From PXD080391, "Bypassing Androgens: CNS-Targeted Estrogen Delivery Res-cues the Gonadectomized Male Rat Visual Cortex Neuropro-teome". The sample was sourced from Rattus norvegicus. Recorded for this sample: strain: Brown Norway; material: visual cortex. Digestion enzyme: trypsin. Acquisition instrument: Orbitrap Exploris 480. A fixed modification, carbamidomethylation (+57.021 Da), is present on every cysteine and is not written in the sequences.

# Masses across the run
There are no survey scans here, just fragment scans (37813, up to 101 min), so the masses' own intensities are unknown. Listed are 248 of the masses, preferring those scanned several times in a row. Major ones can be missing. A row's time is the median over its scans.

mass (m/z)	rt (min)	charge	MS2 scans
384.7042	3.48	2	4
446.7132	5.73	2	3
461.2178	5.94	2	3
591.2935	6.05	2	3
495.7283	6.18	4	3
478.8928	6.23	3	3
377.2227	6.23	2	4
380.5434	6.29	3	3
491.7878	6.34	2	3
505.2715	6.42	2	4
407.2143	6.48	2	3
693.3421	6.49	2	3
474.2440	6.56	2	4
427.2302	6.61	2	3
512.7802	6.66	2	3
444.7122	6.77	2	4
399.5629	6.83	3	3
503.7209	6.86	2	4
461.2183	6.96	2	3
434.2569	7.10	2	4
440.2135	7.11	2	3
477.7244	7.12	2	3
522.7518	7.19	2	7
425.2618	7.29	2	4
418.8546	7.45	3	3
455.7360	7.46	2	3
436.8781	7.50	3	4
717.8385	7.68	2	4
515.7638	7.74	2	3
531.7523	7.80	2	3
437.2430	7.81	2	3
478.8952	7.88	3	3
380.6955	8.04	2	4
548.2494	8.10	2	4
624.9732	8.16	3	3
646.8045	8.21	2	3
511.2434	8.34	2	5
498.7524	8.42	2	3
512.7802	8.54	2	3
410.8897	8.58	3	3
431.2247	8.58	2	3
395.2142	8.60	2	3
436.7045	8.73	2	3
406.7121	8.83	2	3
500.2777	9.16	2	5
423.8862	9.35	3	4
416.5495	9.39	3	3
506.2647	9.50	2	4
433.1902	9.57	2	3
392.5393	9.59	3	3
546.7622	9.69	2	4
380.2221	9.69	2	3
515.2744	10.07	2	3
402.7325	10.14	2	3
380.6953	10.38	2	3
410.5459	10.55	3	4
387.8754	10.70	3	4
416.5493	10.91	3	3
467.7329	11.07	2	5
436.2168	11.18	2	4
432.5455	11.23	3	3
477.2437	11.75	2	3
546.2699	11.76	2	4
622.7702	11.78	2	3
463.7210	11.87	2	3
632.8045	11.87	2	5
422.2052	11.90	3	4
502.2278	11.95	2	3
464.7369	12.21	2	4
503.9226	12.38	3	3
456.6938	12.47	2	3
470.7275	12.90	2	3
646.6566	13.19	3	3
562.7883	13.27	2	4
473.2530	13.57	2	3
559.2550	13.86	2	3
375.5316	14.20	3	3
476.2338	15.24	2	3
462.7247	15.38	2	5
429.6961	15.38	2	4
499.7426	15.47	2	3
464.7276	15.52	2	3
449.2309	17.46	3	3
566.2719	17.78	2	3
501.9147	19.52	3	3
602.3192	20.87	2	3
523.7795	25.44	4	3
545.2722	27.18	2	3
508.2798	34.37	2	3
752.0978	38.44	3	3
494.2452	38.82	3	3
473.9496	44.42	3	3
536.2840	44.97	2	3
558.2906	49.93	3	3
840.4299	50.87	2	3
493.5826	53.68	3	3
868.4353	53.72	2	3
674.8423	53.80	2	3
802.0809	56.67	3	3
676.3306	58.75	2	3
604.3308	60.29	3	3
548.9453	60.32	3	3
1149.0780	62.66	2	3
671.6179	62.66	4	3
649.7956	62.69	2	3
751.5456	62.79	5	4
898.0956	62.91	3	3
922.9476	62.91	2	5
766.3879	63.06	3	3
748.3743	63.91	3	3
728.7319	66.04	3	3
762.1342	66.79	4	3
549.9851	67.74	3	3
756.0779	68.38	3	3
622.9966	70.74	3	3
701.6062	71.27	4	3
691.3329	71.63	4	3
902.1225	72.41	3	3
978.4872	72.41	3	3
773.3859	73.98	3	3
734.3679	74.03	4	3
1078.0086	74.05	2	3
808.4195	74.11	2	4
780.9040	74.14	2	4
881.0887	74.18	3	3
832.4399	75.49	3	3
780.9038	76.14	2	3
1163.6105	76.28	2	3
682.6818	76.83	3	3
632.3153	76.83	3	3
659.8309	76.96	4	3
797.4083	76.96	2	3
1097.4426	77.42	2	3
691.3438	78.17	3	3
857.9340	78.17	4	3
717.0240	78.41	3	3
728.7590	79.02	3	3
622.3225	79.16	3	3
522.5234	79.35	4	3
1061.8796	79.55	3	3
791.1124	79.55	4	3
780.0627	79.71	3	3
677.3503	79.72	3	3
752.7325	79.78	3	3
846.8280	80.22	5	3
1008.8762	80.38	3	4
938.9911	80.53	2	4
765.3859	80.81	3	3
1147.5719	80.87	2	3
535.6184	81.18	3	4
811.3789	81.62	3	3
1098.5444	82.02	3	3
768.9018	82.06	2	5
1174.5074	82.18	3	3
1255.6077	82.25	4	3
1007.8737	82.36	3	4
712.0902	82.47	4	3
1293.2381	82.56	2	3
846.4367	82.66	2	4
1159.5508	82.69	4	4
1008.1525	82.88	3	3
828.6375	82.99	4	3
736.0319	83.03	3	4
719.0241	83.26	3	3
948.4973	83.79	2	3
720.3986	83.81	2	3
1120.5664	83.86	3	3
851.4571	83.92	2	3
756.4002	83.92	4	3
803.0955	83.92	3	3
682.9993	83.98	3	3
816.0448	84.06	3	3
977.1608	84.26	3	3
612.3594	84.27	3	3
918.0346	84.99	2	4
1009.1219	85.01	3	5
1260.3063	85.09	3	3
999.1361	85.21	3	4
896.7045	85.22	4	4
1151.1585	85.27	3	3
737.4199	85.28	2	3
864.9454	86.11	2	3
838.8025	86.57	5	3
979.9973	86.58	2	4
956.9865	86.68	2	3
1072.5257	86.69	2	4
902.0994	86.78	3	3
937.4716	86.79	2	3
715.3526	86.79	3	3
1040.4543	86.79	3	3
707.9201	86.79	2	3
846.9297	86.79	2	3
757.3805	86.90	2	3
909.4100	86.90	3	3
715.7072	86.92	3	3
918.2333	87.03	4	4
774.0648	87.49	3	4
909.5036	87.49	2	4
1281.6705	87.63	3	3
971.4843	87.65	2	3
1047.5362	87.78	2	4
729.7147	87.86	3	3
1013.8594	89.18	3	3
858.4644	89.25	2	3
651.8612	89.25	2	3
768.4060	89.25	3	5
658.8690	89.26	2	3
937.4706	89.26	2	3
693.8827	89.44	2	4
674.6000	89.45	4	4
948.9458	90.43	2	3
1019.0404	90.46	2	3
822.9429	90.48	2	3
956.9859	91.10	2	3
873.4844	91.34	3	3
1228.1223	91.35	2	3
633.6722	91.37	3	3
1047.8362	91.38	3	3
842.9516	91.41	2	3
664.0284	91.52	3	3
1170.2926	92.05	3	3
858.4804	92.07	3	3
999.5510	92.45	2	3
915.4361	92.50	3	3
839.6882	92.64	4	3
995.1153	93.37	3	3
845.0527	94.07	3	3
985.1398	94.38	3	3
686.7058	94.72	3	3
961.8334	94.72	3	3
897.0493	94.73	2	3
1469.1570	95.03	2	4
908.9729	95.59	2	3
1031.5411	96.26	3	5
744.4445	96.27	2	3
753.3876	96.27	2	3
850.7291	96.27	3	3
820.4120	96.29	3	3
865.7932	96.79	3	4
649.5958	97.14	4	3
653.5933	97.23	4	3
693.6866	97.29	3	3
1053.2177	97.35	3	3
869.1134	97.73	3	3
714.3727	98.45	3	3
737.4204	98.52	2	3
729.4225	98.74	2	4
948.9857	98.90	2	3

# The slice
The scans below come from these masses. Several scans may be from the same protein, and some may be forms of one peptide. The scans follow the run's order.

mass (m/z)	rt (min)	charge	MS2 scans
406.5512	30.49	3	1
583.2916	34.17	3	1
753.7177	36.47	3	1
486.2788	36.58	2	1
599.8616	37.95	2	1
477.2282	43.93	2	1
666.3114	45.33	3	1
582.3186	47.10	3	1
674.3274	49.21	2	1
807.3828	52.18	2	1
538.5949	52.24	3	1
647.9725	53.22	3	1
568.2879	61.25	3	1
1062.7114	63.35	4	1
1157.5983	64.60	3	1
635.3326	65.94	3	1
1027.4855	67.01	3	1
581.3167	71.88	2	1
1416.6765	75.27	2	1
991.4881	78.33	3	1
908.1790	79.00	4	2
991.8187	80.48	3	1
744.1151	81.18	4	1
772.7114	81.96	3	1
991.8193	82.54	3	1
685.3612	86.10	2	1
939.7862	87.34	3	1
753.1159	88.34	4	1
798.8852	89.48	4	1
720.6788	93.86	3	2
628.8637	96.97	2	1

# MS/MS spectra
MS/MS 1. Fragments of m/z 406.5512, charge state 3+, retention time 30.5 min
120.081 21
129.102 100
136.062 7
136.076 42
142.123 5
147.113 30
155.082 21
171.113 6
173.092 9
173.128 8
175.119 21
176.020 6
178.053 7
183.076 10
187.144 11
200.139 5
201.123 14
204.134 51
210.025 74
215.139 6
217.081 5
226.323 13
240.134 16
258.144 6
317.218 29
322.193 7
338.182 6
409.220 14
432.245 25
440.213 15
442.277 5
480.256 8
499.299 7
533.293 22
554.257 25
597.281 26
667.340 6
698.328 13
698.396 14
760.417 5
Identified fragments:
129.10: y1-H2O
204.13: y2
147.11: y1
317.22: y3
554.26: b5-H2O
432.25: y4
533.29: y5
440.21: b4-H2O
183.08: b2-H2O
173.09: a2
667.34: b6-H2O
258.14: y5-H2O 2+
760.42: y7
Assignment: EAEKNLTDLGK
Reliability: very strong

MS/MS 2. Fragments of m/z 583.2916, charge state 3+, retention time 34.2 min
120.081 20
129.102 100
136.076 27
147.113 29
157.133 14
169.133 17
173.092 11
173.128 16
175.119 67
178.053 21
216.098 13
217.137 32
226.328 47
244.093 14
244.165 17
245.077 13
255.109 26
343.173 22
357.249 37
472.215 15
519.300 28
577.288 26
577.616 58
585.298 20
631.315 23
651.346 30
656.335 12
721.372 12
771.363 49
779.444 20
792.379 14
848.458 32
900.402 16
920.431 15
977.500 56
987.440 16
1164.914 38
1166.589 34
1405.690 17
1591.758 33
Identified fragments:
175.12: y1
577.62: parent-NH3 3+
977.50: y8
771.36: b7
1591.76: y14
848.46: y7
519.30: y4
577.29: parent-H2O 3+
631.32: y5-NH3
343.17: b3
585.30: b5
1405.69: y12
900.40: b8
987.44: b9
472.22: b4
245.08: internal-DQ[Deamidated]
656.34: b6
Assignment: RADQ[Deamidated]LADESLESTRR
Reliability: very strong

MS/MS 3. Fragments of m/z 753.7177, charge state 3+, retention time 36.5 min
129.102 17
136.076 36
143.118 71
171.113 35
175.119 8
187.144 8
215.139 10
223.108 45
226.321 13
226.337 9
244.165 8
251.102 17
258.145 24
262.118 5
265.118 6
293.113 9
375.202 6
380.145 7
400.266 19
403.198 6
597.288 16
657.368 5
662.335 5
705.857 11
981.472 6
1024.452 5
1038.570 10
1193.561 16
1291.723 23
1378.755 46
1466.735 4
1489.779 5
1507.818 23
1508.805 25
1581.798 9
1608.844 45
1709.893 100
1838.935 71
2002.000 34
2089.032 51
Identified fragments:
1709.89: y16
1838.94: y17
143.12: a2
2089.03: y19
1378.76: y13
1608.84: y15
223.11: internal-SY-CO
136.08: imm. Y
171.11: b2
2002.00: y18
258.15: b3
1291.72: y12
400.27: y3
251.10: internal-SY
129.10: y1-H2O
1038.57: y10
293.11: internal-YE
244.17: y2
380.15: internal-SYE
265.12: internal-YE-CO
403.20: b4-H2O
1489.78: y14-H2O
657.37: y6
Assignment: GLSYETTESPRPVGQAADRPK
Reliability: very strong

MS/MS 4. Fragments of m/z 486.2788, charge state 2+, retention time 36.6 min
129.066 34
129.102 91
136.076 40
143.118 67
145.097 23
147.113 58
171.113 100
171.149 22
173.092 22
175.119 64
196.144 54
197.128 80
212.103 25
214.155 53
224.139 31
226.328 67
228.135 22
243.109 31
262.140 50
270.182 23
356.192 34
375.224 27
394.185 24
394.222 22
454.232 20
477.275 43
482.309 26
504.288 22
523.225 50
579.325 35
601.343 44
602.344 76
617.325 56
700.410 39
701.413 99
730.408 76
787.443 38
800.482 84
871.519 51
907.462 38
Identified fragments:
129.10: y1-H2O
730.41: y6
147.11: y1
617.33: y5
214.16: a2
262.14: y2
477.28: parent-H2O 2+
579.33: b5-H2O
356.19: internal-LNQ
224.14: b2-H2O
375.22: y3
Assignment: QILNQIDK
Reliability: very strong

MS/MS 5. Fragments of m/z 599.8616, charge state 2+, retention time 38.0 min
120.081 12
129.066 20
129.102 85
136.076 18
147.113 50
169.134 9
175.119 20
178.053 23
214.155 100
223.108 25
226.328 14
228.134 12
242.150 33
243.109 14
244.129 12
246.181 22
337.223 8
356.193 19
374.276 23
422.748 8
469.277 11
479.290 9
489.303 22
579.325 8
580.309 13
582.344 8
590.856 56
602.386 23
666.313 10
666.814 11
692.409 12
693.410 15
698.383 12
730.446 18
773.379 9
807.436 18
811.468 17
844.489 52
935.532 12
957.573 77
Compared with scan 4, this peptide measures about 227.17 Da heavier. Recurring here: that scan's y1. Moved by the same mass: scan 4's y2 to 489.30 (y4 here), y3 to 602.39 (y5 here), y5 to 844.49 (y7 here), y6 to 957.57 (y8 here).
Identified fragments:
214.16: a2
129.10: y1-H2O
957.57: y8
590.86: parent-H2O 2+
844.49: y7
147.11: y1
242.15: b2
602.39: y5
374.28: y3
246.18: y2
489.30: y4
356.19: internal-LNQ
807.44: b7-H2O
730.45: y6
243.11: internal-NQ
580.31: b5-NH3
935.53: b8-H2O
228.13: internal-LN
692.41: b6-H2O
244.13: internal-DK
469.28: b4
479.29: y8 2+
337.22: b3-H2O
579.33: b5-H2O
422.75: y7 2+
Assignment: QILNQIDKVK
Reliability: very strong

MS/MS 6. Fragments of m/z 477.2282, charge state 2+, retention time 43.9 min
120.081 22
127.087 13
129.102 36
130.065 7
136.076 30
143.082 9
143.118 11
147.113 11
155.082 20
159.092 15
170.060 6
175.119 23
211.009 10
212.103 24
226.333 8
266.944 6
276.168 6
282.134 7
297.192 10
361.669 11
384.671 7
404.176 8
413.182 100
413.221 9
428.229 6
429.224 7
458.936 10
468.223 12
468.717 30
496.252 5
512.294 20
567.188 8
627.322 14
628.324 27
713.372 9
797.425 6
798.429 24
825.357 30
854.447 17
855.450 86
Identified fragments:
468.72: parent-NH3 2+
175.12: y1
120.08: imm. F
468.22: parent-H2O 2+
Assignment: LSDNMFAR
Reliability: weak

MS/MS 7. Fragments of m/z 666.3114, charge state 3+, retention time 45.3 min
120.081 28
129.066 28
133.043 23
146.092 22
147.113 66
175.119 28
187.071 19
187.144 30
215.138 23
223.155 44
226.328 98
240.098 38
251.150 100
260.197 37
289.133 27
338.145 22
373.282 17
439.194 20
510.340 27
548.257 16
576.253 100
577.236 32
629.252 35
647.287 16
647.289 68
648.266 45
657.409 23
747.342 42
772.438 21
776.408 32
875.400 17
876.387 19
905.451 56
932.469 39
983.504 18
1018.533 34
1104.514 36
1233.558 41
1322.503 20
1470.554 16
Identified fragments:
576.25: b5-H2O
251.15: internal-HI
647.29: b6-H2O
147.11: y1
223.16: internal-HI-CO
747.34: b7-NH3
1233.56: y10
932.47: y7
240.10: b2-NH3
260.20: y2
1104.51: y9
577.24: b5-NH3
187.14: y3 2+
120.08: imm. F
510.34: y4
133.04: imm. C(cam)
657.41: y5
338.15: internal-AEH
772.44: y6
1322.50: b12-H2O
439.19: b4-H2O
187.07: internal-EG
876.39: b8-NH3
373.28: y3
875.40: b8-H2O
1470.55: b13-NH3
Assignment: QQAEHAVEGDCDFHILK
Reliability: very strong

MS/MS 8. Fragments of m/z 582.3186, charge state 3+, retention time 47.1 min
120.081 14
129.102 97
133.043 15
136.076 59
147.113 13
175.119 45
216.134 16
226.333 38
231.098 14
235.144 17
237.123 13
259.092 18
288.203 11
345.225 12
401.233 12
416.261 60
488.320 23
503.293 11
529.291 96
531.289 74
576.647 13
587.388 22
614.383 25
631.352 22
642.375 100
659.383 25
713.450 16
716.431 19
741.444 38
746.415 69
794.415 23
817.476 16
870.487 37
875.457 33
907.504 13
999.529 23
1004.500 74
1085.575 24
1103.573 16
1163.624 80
Identified fragments:
642.38: b5
529.29: b4
1004.50: y9
531.29: y5
746.42: y7
416.26: y4
175.12: y1
741.44: b6
870.49: b7
875.46: y8
659.38: y6
614.38: a5
999.53: b8
259.09: internal-EE
1103.57: y10
713.45: a6
216.13: internal-SK
231.10: internal-EE-CO
576.65: parent-NH3 3+
345.23: y3
401.23: b3
288.20: y2
Assignment: RMLQLVEESKDAGIR
Reliability: very strong
Probable co-eluting peptide: EGCTEVSLLR, charge 2, m/z 582.29; its peaks: y4 488.32, y5 587.39, y6 716.43, y7 817.48

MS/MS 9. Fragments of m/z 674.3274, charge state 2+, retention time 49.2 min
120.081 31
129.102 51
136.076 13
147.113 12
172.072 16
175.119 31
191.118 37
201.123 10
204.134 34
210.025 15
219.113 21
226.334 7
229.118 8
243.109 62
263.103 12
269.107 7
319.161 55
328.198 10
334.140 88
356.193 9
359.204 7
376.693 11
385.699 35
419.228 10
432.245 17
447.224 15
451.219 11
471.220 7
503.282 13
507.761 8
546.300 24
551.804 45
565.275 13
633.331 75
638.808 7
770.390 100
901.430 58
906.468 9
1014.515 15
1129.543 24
Identified fragments:
770.39: y7
334.14: b3
633.33: y6
901.43: y8
191.12: a2
385.70: y7 2+
175.12: y1
120.08: imm. F
1129.54: y10
546.30: y5
219.11: b2
172.07: internal-GN
447.22: b4
1014.52: y9
565.28: y10 2+
263.10: internal-FD
451.22: y8 2+
376.69: y7-H2O 2+
419.23: a4
201.12: internal-SI
229.12: internal-DL
507.76: y9 2+
638.81: y11 2+
269.11: internal-MH
Assignment: AFDLMHSGNSIR
Reliability: very strong

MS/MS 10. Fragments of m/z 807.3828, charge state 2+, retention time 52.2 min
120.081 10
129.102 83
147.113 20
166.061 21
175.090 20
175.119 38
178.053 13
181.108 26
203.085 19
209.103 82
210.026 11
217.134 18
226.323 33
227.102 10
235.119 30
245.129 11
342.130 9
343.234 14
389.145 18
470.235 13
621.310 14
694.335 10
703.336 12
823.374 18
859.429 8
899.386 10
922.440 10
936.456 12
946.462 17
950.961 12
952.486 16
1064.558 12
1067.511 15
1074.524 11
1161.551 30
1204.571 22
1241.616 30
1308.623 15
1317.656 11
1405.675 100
Identified fragments:
1405.68: y12
209.10: b2
175.12: y1
1161.55: y10
235.12: internal-HP
181.11: a2
217.13: internal-PF-CO
946.46: y8
1308.62: y11
703.34: y12 2+
245.13: internal-PF
1074.52: y9
694.34: y12-H2O 2+
120.08: imm. F
859.43: y7
Assignment: AHPFSQSFSSYSIR
Reliability: strong

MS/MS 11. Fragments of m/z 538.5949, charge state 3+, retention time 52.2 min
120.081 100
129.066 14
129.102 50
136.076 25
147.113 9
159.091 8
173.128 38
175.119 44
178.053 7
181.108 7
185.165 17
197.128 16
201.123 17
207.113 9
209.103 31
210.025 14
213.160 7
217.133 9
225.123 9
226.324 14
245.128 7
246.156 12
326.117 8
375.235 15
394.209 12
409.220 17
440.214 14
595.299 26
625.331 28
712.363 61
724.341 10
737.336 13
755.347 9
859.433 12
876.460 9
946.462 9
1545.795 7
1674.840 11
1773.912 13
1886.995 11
The same neutral mass as scan 10, in a different charge state and at about the same time. The peaks in common include that scan's b2, y1, y7 and y8.
Identified fragments:
120.08: imm. F
712.36: y6
175.12: y1
173.13: internal-SI-CO
209.10: b2
625.33: y5
136.08: imm. Y
201.12: internal-SI
375.24: y3
737.34: b7-H2O
859.43: y7
755.35: b7
946.46: y8
217.13: internal-PF-CO
181.11: a2
245.13: internal-PF
Assignment: AHPFSQSFSSYSIR
Reliability: very strong

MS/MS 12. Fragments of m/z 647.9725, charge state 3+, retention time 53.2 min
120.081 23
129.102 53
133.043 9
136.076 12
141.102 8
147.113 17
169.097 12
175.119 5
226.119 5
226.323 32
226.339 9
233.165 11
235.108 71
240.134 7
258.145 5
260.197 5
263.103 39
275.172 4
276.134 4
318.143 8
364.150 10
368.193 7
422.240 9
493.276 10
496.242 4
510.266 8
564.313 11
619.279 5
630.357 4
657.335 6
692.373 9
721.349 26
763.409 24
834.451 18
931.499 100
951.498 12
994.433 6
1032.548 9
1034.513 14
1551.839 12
Identified fragments:
129.10: y1-H2O
721.35: y6
120.08: imm. F
147.11: y1
133.04: imm. C(cam)
994.43: b9
619.28: y10 2+
496.24: y4
Assignment: AKEFGATECINPQDFSK
Reliability: strong

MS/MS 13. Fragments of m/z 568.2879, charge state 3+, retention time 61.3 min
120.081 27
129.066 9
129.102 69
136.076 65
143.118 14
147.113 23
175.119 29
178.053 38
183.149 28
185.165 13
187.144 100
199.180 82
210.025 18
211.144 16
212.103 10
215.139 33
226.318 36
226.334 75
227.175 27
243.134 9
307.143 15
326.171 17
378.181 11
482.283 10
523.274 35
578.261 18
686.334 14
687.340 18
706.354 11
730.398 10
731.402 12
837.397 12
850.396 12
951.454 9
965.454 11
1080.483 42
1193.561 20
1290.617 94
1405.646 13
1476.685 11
Identified fragments:
1290.62: y11
199.18: a2
129.10: y1-H2O
1080.48: y9
227.18: b2
147.11: y1
1193.56: y10
578.26: y5
326.17: internal-DPL
307.14: y2
1405.65: y12
837.40: y7
965.45: y8
706.35: y6
1476.69: y13
378.18: y3
Assignment: ILADPLDQMKAEACK
Reliability: very strong

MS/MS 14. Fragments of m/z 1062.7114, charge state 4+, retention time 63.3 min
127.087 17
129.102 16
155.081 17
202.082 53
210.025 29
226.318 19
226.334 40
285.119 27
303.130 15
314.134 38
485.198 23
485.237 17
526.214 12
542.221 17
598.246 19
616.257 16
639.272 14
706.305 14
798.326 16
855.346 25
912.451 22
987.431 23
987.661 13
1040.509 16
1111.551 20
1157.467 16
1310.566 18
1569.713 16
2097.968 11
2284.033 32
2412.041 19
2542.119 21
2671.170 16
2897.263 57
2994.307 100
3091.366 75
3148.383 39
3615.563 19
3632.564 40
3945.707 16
Identified fragments:
2994.31: y27
3091.37: y28
2897.26: y26
202.08: b2
3632.56: y34
3148.38: y29
314.13: internal-PSE
2284.03: y21
285.12: b3-H2O
485.20: internal-PDSGQ
912.45: y8
2542.12: y23
1111.55: y10
598.25: b6-H2O
3615.56: y34-NH3
485.24: y4
127.09: internal-GP-CO
155.08: internal-GP
542.22: internal-PDSGQG
1569.71: y14
2671.17: y24
1157.47: b12
616.26: b6
1040.51: y9
3945.71: y37
303.13: b3
526.21: internal-PSEPD
2097.97: y19
Assignment: NSTPSEPDSGQGPPPEEEEGEEEAAKEEAEAQGVRDHESL
Reliability: strong

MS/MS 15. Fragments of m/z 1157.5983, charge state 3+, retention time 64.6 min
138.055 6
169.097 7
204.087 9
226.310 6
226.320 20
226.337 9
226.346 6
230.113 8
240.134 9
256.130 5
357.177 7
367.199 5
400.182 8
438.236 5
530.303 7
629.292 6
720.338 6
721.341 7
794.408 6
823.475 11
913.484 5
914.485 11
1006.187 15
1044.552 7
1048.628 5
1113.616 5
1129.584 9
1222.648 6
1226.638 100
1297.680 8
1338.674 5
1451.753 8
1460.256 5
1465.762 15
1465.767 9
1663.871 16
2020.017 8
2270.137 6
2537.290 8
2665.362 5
Identified fragments:
1226.64: y11
1663.87: y16
1465.76: y14
1129.58: y10
240.13: internal-PAA
400.18: internal-QPSS
1297.68: y12
1451.75: b14
230.11: b2
2020.02: y20
169.10: internal-PA
357.18: internal-PSAT
629.29: b6
367.20: internal-PTPA
438.24: internal-PTPAA
913.48: y8-H2O
1338.67: b13
256.13: internal-PSA
Assignment: TQPSSQPLQSGQVLPSATPTPAAPPTSQQELQAK
Reliability: strong

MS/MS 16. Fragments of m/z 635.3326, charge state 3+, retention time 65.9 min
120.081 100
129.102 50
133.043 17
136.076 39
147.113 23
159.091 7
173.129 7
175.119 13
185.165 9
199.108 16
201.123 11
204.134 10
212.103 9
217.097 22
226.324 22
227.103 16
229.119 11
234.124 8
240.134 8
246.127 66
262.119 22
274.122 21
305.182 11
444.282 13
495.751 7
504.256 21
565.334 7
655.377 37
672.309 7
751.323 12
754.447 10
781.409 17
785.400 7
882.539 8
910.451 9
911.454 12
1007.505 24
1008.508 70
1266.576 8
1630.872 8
Identified fragments:
246.13: a2
129.10: y1-H2O
136.08: imm. Y
655.38: y6
147.11: y1
274.12: b2
133.04: a1
444.28: y4
754.45: y7
882.54: y8
1630.87: y14
Assignment: CLVEEYVEKVPNPSLK
Reliability: strong
Probable co-eluting peptide: FNPETDFLTGK, charge 2, m/z 634.81; its peaks: y2 204.13, b2 262.12, y3 305.18, y5 565.33, y7 781.41, y8 910.45, y9 1007.51

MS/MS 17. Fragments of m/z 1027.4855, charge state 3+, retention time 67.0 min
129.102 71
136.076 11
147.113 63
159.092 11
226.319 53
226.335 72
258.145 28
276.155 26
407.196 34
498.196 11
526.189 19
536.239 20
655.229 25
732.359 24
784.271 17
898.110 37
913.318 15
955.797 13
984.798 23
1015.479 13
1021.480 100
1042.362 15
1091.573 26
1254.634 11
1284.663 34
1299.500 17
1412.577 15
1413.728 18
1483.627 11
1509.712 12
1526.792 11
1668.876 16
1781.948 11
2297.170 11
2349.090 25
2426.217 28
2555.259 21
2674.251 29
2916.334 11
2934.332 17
Identified fragments:
1021.48: parent-H2O 3+
129.10: y1-H2O
147.11: y1
1284.66: y11
407.20: y3
2674.25: b24
2426.22: y21
258.15: y2-H2O
276.16: y2
2349.09: b21
655.23: b6
732.36: y6
2555.26: y22
536.24: y4
526.19: b5
2934.33: b26
784.27: b7
1299.50: b11
1668.88: y15
1042.36: b9
1412.58: b12
913.32: b8
1483.63: b13
498.20: a5
1781.95: y16
1526.79: y13
2297.17: y20
2916.33: b26-H2O
Assignment: ESGDHEEEEKEIAALEGERPLPVEMEK
Reliability: very strong

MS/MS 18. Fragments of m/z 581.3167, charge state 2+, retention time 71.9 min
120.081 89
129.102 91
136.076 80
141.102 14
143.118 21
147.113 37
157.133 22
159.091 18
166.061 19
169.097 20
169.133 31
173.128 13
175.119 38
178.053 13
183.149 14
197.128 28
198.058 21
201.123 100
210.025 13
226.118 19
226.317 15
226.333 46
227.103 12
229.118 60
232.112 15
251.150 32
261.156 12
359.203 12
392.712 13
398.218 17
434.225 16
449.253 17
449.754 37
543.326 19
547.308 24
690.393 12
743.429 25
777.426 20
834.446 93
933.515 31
Identified fragments:
201.12: a2
834.45: y8
120.08: imm. F
229.12: b2
175.12: y1
933.52: y9
777.43: y7
543.33: y5
359.20: y3
690.39: y6
Assignment: DLVGSFALSPR
Reliability: very strong

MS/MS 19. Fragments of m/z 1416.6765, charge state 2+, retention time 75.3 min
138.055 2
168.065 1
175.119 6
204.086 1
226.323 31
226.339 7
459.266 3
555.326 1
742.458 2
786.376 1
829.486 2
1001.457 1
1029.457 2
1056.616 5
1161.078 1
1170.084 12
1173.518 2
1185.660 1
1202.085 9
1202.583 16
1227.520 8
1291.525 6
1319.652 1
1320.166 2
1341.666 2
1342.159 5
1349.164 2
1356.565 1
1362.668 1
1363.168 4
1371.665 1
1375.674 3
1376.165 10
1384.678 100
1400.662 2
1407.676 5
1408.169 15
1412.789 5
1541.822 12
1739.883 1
Identified fragments:
1384.68: parent-CH4SO 2+
1202.58: y21 2+ iso1
1408.17: parent-NH3 2+
1170.08: y21-CH4SO 2+
1541.82: y14
1202.09: y21 2+
1227.52: b11-CH4SO
175.12: y1
1291.53: b11
1056.62: y10
1407.68: parent-H2O 2+
1412.79: y13
459.27: y4
1029.46: b9
742.46: y7
829.49: y8
555.33: y5-NH3
1356.57: b12-CH4SO
1739.88: y16-CH4SO
1185.66: y11
786.38: b7
Assignment: VTNDARENEM[Oxidation]DENLEQVSGIIGNLR
Reliability: strong

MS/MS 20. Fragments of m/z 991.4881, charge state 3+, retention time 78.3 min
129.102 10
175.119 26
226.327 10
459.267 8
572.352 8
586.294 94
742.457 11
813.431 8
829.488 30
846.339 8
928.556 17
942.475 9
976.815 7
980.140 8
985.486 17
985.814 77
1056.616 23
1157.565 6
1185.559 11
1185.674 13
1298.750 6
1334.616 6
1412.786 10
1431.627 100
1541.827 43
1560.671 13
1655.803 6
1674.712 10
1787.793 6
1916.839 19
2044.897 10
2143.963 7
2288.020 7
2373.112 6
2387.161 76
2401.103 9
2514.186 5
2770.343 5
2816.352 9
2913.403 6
Compared with scan 19, this peptide measures about 140.10 Da heavier. Recurring here: that scan's y1, y4, y7, y8, y10, y13 and y14. Moved by the same mass: that scan's b11 to 1431.63 (b12 here).
Identified fragments:
1431.63: b12
586.29: b5
985.81: parent-NH3 3+
2387.16: y21
1541.83: y14
829.49: y8
175.12: y1
1056.62: y10
1916.84: b16
985.49: parent-H2O 3+
928.56: y9
1560.67: b13
1185.56: b10
742.46: y7
2044.90: b17
1412.79: y13
1674.71: b14
2401.10: b21
2816.35: y25
942.48: b8
459.27: y4
813.43: b7
572.35: y5
2143.96: b18
2288.02: b20
1787.79: b15
1298.75: y12
2373.11: a21
1157.57: a10
1334.62: b24-NH3 2+
2514.19: b22
Assignment: RVTNDARENEMDENLEQVSGIIGNLR
Reliability: very strong

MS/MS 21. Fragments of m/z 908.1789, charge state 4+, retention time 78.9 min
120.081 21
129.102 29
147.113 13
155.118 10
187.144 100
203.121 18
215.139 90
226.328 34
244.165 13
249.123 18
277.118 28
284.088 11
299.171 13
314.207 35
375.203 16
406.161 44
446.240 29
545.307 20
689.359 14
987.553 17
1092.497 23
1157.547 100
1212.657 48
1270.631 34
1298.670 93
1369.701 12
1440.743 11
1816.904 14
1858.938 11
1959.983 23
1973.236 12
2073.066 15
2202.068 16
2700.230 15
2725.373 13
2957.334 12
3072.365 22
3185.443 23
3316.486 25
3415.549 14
Identified fragments:
187.14: a2
215.14: b2
314.21: b3
129.10: y1-H2O
3316.49: y28
3185.44: y27
1092.50: y9
3072.37: y26
2700.23: y23
3415.55: y29
147.11: y1
2957.33: y25
Assignment: TLVMLDEQGEQLDRVEEGMNHINQDMKEAEK
Reliability: strong
Probable co-eluting peptide: EGDAFELTCEATGKPQPVMVTWVR, charge 3, m/z 907.77; its peaks: y10 1212.66, y16 1858.94, y17 1959.98, y18 2073.07

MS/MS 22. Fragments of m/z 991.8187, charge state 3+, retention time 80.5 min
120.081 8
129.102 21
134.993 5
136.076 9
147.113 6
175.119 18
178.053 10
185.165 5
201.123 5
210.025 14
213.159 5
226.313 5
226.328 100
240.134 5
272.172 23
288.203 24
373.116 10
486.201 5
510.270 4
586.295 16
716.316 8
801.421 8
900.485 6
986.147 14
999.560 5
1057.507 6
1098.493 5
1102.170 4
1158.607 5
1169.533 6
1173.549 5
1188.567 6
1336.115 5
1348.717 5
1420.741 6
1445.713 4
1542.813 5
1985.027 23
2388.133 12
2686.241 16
Identified fragments:
288.20: y2
175.12: y1
586.30: b5
2686.24: b24
986.15: parent-NH3 3+
2388.13: y21
120.08: b2-NH3 2+
716.32: b12 2+
1542.81: y14
Assignment: RVTNDARENEMDENLEQVSGIIGN[Deamidated]LR
Reliability: weak
Other candidates: RVTNDARENEMDEN[Deamidated]LEQVSGIIGNLR (very weak)
Too few site-determining ions to place the modification firmly.

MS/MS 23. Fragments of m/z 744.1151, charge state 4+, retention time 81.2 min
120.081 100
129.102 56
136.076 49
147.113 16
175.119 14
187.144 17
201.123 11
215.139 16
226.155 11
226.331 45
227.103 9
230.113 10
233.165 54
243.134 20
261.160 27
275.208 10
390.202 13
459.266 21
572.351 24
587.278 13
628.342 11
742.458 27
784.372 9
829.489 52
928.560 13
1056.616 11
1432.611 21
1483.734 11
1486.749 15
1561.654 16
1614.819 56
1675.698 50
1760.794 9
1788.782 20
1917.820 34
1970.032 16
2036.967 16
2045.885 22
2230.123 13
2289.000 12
Relative to scan 20, the neutral mass is about 0.99 Da heavier. Recurring here: that scan's y1, y4, y5, y7, y8, y9 and y10. Shifted by that mass: scan 20's b5 to 587.28, b12 to 1432.61, b13 to 1561.65, b14 to 1675.70, b15 to 1788.78.
Identified fragments:
120.08: b2-H2O 2+
829.49: y8
1675.70: b14
1917.82: b16
742.46: y7
572.35: y5
2045.89: b17
459.27: y4
1432.61: b12
243.13: internal-LE
1788.78: b15
215.14: internal-LE-CO
1561.65: b13
175.12: y1
928.56: y9
587.28: b5
2289.00: b20
201.12: internal-VT
1056.62: y10
1760.79: a15
Assignment: R[Deamidated]VTNDARENEMDENLEQVSGIIGNLR
Reliability: moderate
Other candidates: RVTN[Deamidated]DARENEMDENLEQVSGIIGNLR (very weak)
Too few site-determining ions to place the modification firmly.

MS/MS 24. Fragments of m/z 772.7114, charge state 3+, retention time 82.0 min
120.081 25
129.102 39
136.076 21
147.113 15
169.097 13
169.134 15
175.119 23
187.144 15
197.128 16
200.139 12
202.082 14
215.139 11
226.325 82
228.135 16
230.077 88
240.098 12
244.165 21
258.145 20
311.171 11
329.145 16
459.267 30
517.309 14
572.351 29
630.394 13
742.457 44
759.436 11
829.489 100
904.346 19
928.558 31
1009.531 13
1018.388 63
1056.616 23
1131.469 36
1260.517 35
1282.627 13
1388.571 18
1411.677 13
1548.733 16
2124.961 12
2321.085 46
Against scan 20, the neutral mass is about 656.33 Da lighter. Recurring here: scan 20's y1, y4, y5, y7, y8, y9 and y10. Moved by the same mass: that scan's b13 to 904.35 (b7 here), b14 to 1018.39 (b8 here), b15 to 1131.47 (b9 here), b16 to 1260.52 (b10 here), b17 to 1388.57 (b11 here).
Identified fragments:
829.49: y8
1018.39: b8
742.46: y7
1131.47: b9
1260.52: b10
928.56: y9
459.27: y4
572.35: y5
1056.62: y10
175.12: y1
258.15: internal-SGI
904.35: b7
1388.57: b11
228.14: internal-NL
200.14: internal-NL-CO
Assignment: RENEMDENLEQVSGIIGNLR
Reliability: very strong

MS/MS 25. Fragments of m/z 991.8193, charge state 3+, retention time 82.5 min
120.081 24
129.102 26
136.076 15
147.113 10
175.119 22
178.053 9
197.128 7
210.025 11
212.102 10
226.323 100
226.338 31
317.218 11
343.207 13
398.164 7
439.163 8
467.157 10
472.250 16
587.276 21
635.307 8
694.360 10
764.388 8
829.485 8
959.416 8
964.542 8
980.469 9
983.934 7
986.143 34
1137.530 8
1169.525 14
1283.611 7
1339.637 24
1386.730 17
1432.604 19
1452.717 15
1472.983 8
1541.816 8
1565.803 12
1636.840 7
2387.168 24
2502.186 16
Against scan 20, this peptide measures about 0.99 Da heavier. Shared peaks include that scan's y1, y8, y14 and y21. Moved by the same mass: that scan's b5 to 587.28, b12 to 1432.60.
Identified fragments:
986.14: parent-NH3 3+
2387.17: y21
120.08: b2-NH3 2+
175.12: y1
587.28: b5
1432.60: b12
472.25: b4
2502.19: y22
1169.53: b10-NH3
829.49: y8
959.42: b16 2+
1541.82: y14
Assignment: RVTN[Deamidated]DARENEMDENLEQVSGIIGNLR
Reliability: weak

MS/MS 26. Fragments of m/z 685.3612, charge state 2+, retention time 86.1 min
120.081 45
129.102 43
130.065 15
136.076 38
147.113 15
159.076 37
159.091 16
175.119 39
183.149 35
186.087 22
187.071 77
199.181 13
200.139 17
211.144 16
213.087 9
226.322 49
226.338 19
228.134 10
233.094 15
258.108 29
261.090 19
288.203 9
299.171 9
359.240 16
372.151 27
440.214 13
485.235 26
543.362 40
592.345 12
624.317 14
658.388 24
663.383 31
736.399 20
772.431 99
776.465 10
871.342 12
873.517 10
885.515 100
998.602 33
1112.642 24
Identified fragments:
543.36: y5
175.12: y1
359.24: y3
288.20: y2
Assignment: [Acetyl]-MTPAEAPSALALR
Reliability: moderate
Probable co-eluting peptide: MELLHPLGSDSPIAGFLQK, charge 3, m/z 685.03; its peaks: y1 147.11, b2 261.09, y5 592.35, b5 624.32, y6 663.38, y7 776.47, y8 873.52

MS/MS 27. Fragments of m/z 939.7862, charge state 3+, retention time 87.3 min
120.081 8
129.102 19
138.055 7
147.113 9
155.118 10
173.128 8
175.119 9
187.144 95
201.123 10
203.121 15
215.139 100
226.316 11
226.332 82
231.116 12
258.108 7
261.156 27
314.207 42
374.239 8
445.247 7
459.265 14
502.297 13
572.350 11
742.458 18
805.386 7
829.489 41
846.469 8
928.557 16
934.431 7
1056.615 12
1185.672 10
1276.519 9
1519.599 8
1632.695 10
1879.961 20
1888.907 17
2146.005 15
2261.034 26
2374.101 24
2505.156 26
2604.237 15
Identified fragments:
829.49: y8
742.46: y7
928.56: y9
459.27: y4
1056.62: y10
572.35: y5
201.12: b2
1632.70: b14
1276.52: b11
175.12: y1
1519.60: b13
173.13: a2
Assignment: VTN[Deamidated]DARENEMDENLEQVSGIIGNLR
Reliability: weak
Other candidates: VTNDAREN[Deamidated]EMDENLEQVSGIIGNLR (very weak); VTNDARENEMDEN[Deamidated]LEQVSGIIGNLR (very weak)
Too few site-determining ions to place the modification firmly.

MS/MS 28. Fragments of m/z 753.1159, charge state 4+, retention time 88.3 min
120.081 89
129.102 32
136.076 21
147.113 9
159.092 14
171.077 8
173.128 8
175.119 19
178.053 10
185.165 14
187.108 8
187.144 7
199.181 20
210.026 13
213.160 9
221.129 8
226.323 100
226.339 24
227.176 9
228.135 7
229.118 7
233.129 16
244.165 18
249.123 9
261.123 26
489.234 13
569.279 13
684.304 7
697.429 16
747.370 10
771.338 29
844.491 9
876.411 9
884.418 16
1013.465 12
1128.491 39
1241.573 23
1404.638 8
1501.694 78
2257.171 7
Identified fragments:
120.08: imm. F
1501.69: y12
1128.49: y9
771.34: y6
261.12: internal-PY
1241.57: y10
136.08: imm. Y
199.18: a2
175.12: y1
884.42: y7
233.13: internal-PY-CO
697.43: b6
489.23: internal-PYID
569.28: y4
1013.47: y8
844.49: b7
227.18: b2
249.12: internal-TF
1404.64: y11
221.13: internal-TF-CO
684.30: y5
229.12: internal-ID
228.14: internal-NL
Assignment: LIKDNLFEESTFAPYIDELSDEQHR
Reliability: very strong

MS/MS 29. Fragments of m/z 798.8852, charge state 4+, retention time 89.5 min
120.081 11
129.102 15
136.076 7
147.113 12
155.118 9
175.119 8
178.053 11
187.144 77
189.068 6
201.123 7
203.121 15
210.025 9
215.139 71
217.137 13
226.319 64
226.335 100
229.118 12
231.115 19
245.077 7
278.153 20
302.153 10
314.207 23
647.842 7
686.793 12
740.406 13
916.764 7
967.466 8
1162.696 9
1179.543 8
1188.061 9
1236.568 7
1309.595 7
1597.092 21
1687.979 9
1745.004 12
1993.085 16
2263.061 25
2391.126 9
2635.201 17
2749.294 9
Identified fragments:
187.14: a2
215.14: b2
2263.06: y19
314.21: b3
278.15: y2
2635.20: y22
129.10: y1-H2O
147.11: y1
2391.13: y20
1179.54: y10
1309.60: y22-NH3 2+
916.76: y23 3+
Assignment: TLVMLDEQGEQLERIEEGMDQINKDMK
Reliability: strong

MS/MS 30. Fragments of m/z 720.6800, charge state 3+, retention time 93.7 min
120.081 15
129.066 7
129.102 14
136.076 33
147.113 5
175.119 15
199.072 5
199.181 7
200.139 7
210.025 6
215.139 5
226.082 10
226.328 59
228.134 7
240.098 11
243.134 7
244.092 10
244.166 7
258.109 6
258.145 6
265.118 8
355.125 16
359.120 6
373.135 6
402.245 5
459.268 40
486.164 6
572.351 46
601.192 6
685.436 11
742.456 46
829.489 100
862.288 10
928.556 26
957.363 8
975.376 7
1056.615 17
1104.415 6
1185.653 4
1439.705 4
Against scan 24, this peptide measures about 156.09 Da lighter. The peaks in common include scan 24's y1, y4, y5, y7, y8, y9 and y10. Shifted by that mass: scan 24's b8 to 862.29 (b7 here), b9 to 975.38 (b8 here), b10 to 1104.42 (b9 here).
Identified fragments:
829.49: y8
742.46: y7
572.35: y5
459.27: y4
928.56: y9
1056.62: y10
355.13: b3-H2O
175.12: y1
240.10: internal-EQ-H2O
685.44: y6
226.08: b2-H2O
244.09: b2
862.29: b7
957.36: b8-H2O
200.14: internal-NL-CO
243.13: internal-LE
975.38: b8
228.13: internal-NL
373.14: b3
601.19: b5-H2O
258.11: internal-EQ
258.15: internal-SGI
486.16: b4-H2O
1104.42: b9
359.12: internal-DEN
215.14: internal-LE-CO
402.25: y3
1185.65: y11
Assignment: ENEMDENLEQVSGIIGNLR
Reliability: very strong

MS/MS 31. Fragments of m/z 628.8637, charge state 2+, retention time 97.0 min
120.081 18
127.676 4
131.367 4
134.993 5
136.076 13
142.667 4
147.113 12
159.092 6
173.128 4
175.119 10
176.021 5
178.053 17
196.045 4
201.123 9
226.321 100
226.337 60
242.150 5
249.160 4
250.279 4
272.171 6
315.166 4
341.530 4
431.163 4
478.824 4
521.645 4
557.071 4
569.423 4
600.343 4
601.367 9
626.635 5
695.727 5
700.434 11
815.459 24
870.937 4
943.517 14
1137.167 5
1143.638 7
Identified fragments:
815.46: y7
943.52: y8
700.43: y6
175.12: y1
201.12: b2
601.37: y5
1143.64: y10
173.13: a2
Assignment: LSLQDVAELLR
Reliability: very strong

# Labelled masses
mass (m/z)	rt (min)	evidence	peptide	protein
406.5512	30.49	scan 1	EAEKNLTDLGK	Snap25
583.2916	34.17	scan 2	RADQ[Deamidated]LADESLESTRR	Snap25
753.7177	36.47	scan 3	GLSYETTESPRPVGQAADRPK	Rtn1
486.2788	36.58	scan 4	QILNQIDK	Ahsg
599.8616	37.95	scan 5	QILNQIDKVK	Ahsg
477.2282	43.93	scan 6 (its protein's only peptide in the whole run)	LSDNMFAR (uncertain)	Cpn2, if the peptide is right (rests on one peptide)
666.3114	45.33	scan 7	QQAEHAVEGDCDFHILK	Ahsg
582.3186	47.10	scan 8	RMLQLVEESKDAGIR	Snap25
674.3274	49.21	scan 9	AFDLMHSGNSIR	Adh5
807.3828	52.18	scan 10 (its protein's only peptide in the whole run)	AHPFSQSFSSYSIR	Tpd52l2 (rests on one peptide)
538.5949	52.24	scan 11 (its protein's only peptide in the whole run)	AHPFSQSFSSYSIR	Tpd52l2 (rests on one peptide)
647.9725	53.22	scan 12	AKEFGATECINPQDFSK	Adh5
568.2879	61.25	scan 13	ILADPLDQMKAEACK	Rtn1
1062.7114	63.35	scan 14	NSTPSEPDSGQGPPPEEEEGEEEAAKEEAEAQGVRDHESL	Hdgf
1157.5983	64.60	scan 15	TQPSSQPLQSGQVLPSATPTPAAPPTSQQELQAK	Ncoa5
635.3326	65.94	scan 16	CLVEEYVEKVPNPSLK	Mcrip1
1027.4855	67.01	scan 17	ESGDHEEEEKEIAALEGERPLPVEMEK	Hdgf
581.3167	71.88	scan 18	DLVGSFALSPR	Sirt3
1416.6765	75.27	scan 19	VTNDARENEM[Oxidation]DENLEQVSGIIGNLR	Snap25
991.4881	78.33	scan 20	RVTNDARENEMDENLEQVSGIIGNLR	Snap25
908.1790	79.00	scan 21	TLVMLDEQGEQLDRVEEGMNHINQDMKEAEK	a variant or close relative of Snap25
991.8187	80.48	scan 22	RVTNDARENEMDENLEQVSGIIGN[Deamidated]LR (only a guess)	Snap25, if the peptide is right
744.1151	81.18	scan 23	R[Deamidated]VTNDARENEMDENLEQVSGIIGNLR (site uncertain)	Snap25
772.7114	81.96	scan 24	RENEMDENLEQVSGIIGNLR	Snap25
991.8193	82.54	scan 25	RVTN[Deamidated]DARENEMDENLEQVSGIIGNLR (uncertain)	Snap25, if the peptide is right
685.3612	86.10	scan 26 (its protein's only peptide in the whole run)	[Acetyl]-MTPAEAPSALALR (uncertain)	Smim10l1, if the peptide is right (rests on one peptide)
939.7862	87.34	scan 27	VTN[Deamidated]DARENEMDENLEQVSGIIGNLR (only a guess)	Snap25, if the peptide is right
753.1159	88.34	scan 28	LIKDNLFEESTFAPYIDELSDEQHR	Rtn1
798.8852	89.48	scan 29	TLVMLDEQGEQLERIEEGMDQINKDMK	Snap25
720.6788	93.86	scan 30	ENEMDENLEQVSGIIGNLR	Snap25
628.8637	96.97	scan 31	LSLQDVAELLR	Sirt3

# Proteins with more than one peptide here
- Scans 1, 2, 8, 19, 20, 21, 23, 24, 29 and 30: 9 peptides of Synaptosomal-associated protein 25 (Snap25, P60881) or of its close relatives. Scans 22, 25 and 27 may belong here too.
- Scans 3, 13 and 28: 3 peptides of Reticulon-1 (Rtn1, Q64548). These scans cover residues 179-193, 247-271 and 363-383 of its 777 residues.
- Scans 4, 5 and 7: 3 peptides of Alpha-2-HS-glycoprotein (Ahsg, P24090). These scans cover residues 58-67 and 104-120 of its 352 residues.
- Scans 9 and 12: 2 peptides of Alcohol dehydrogenase class-3 (Adh5, P12711). These scans cover residues 232-248 and 358-369 of its 374 residues.
- Scans 14 and 17: 2 peptides of Hepatoma-derived growth factor (Hdgf, Q8VHK7). These scans cover residues 171-237 of its 237 residues.
- Scans 18 and 31: 2 peptides of Sirtuin 3 (Sirt3, A0A8I5XWT5). These scans cover residues 71-81 and 294-304 of its 347 residues.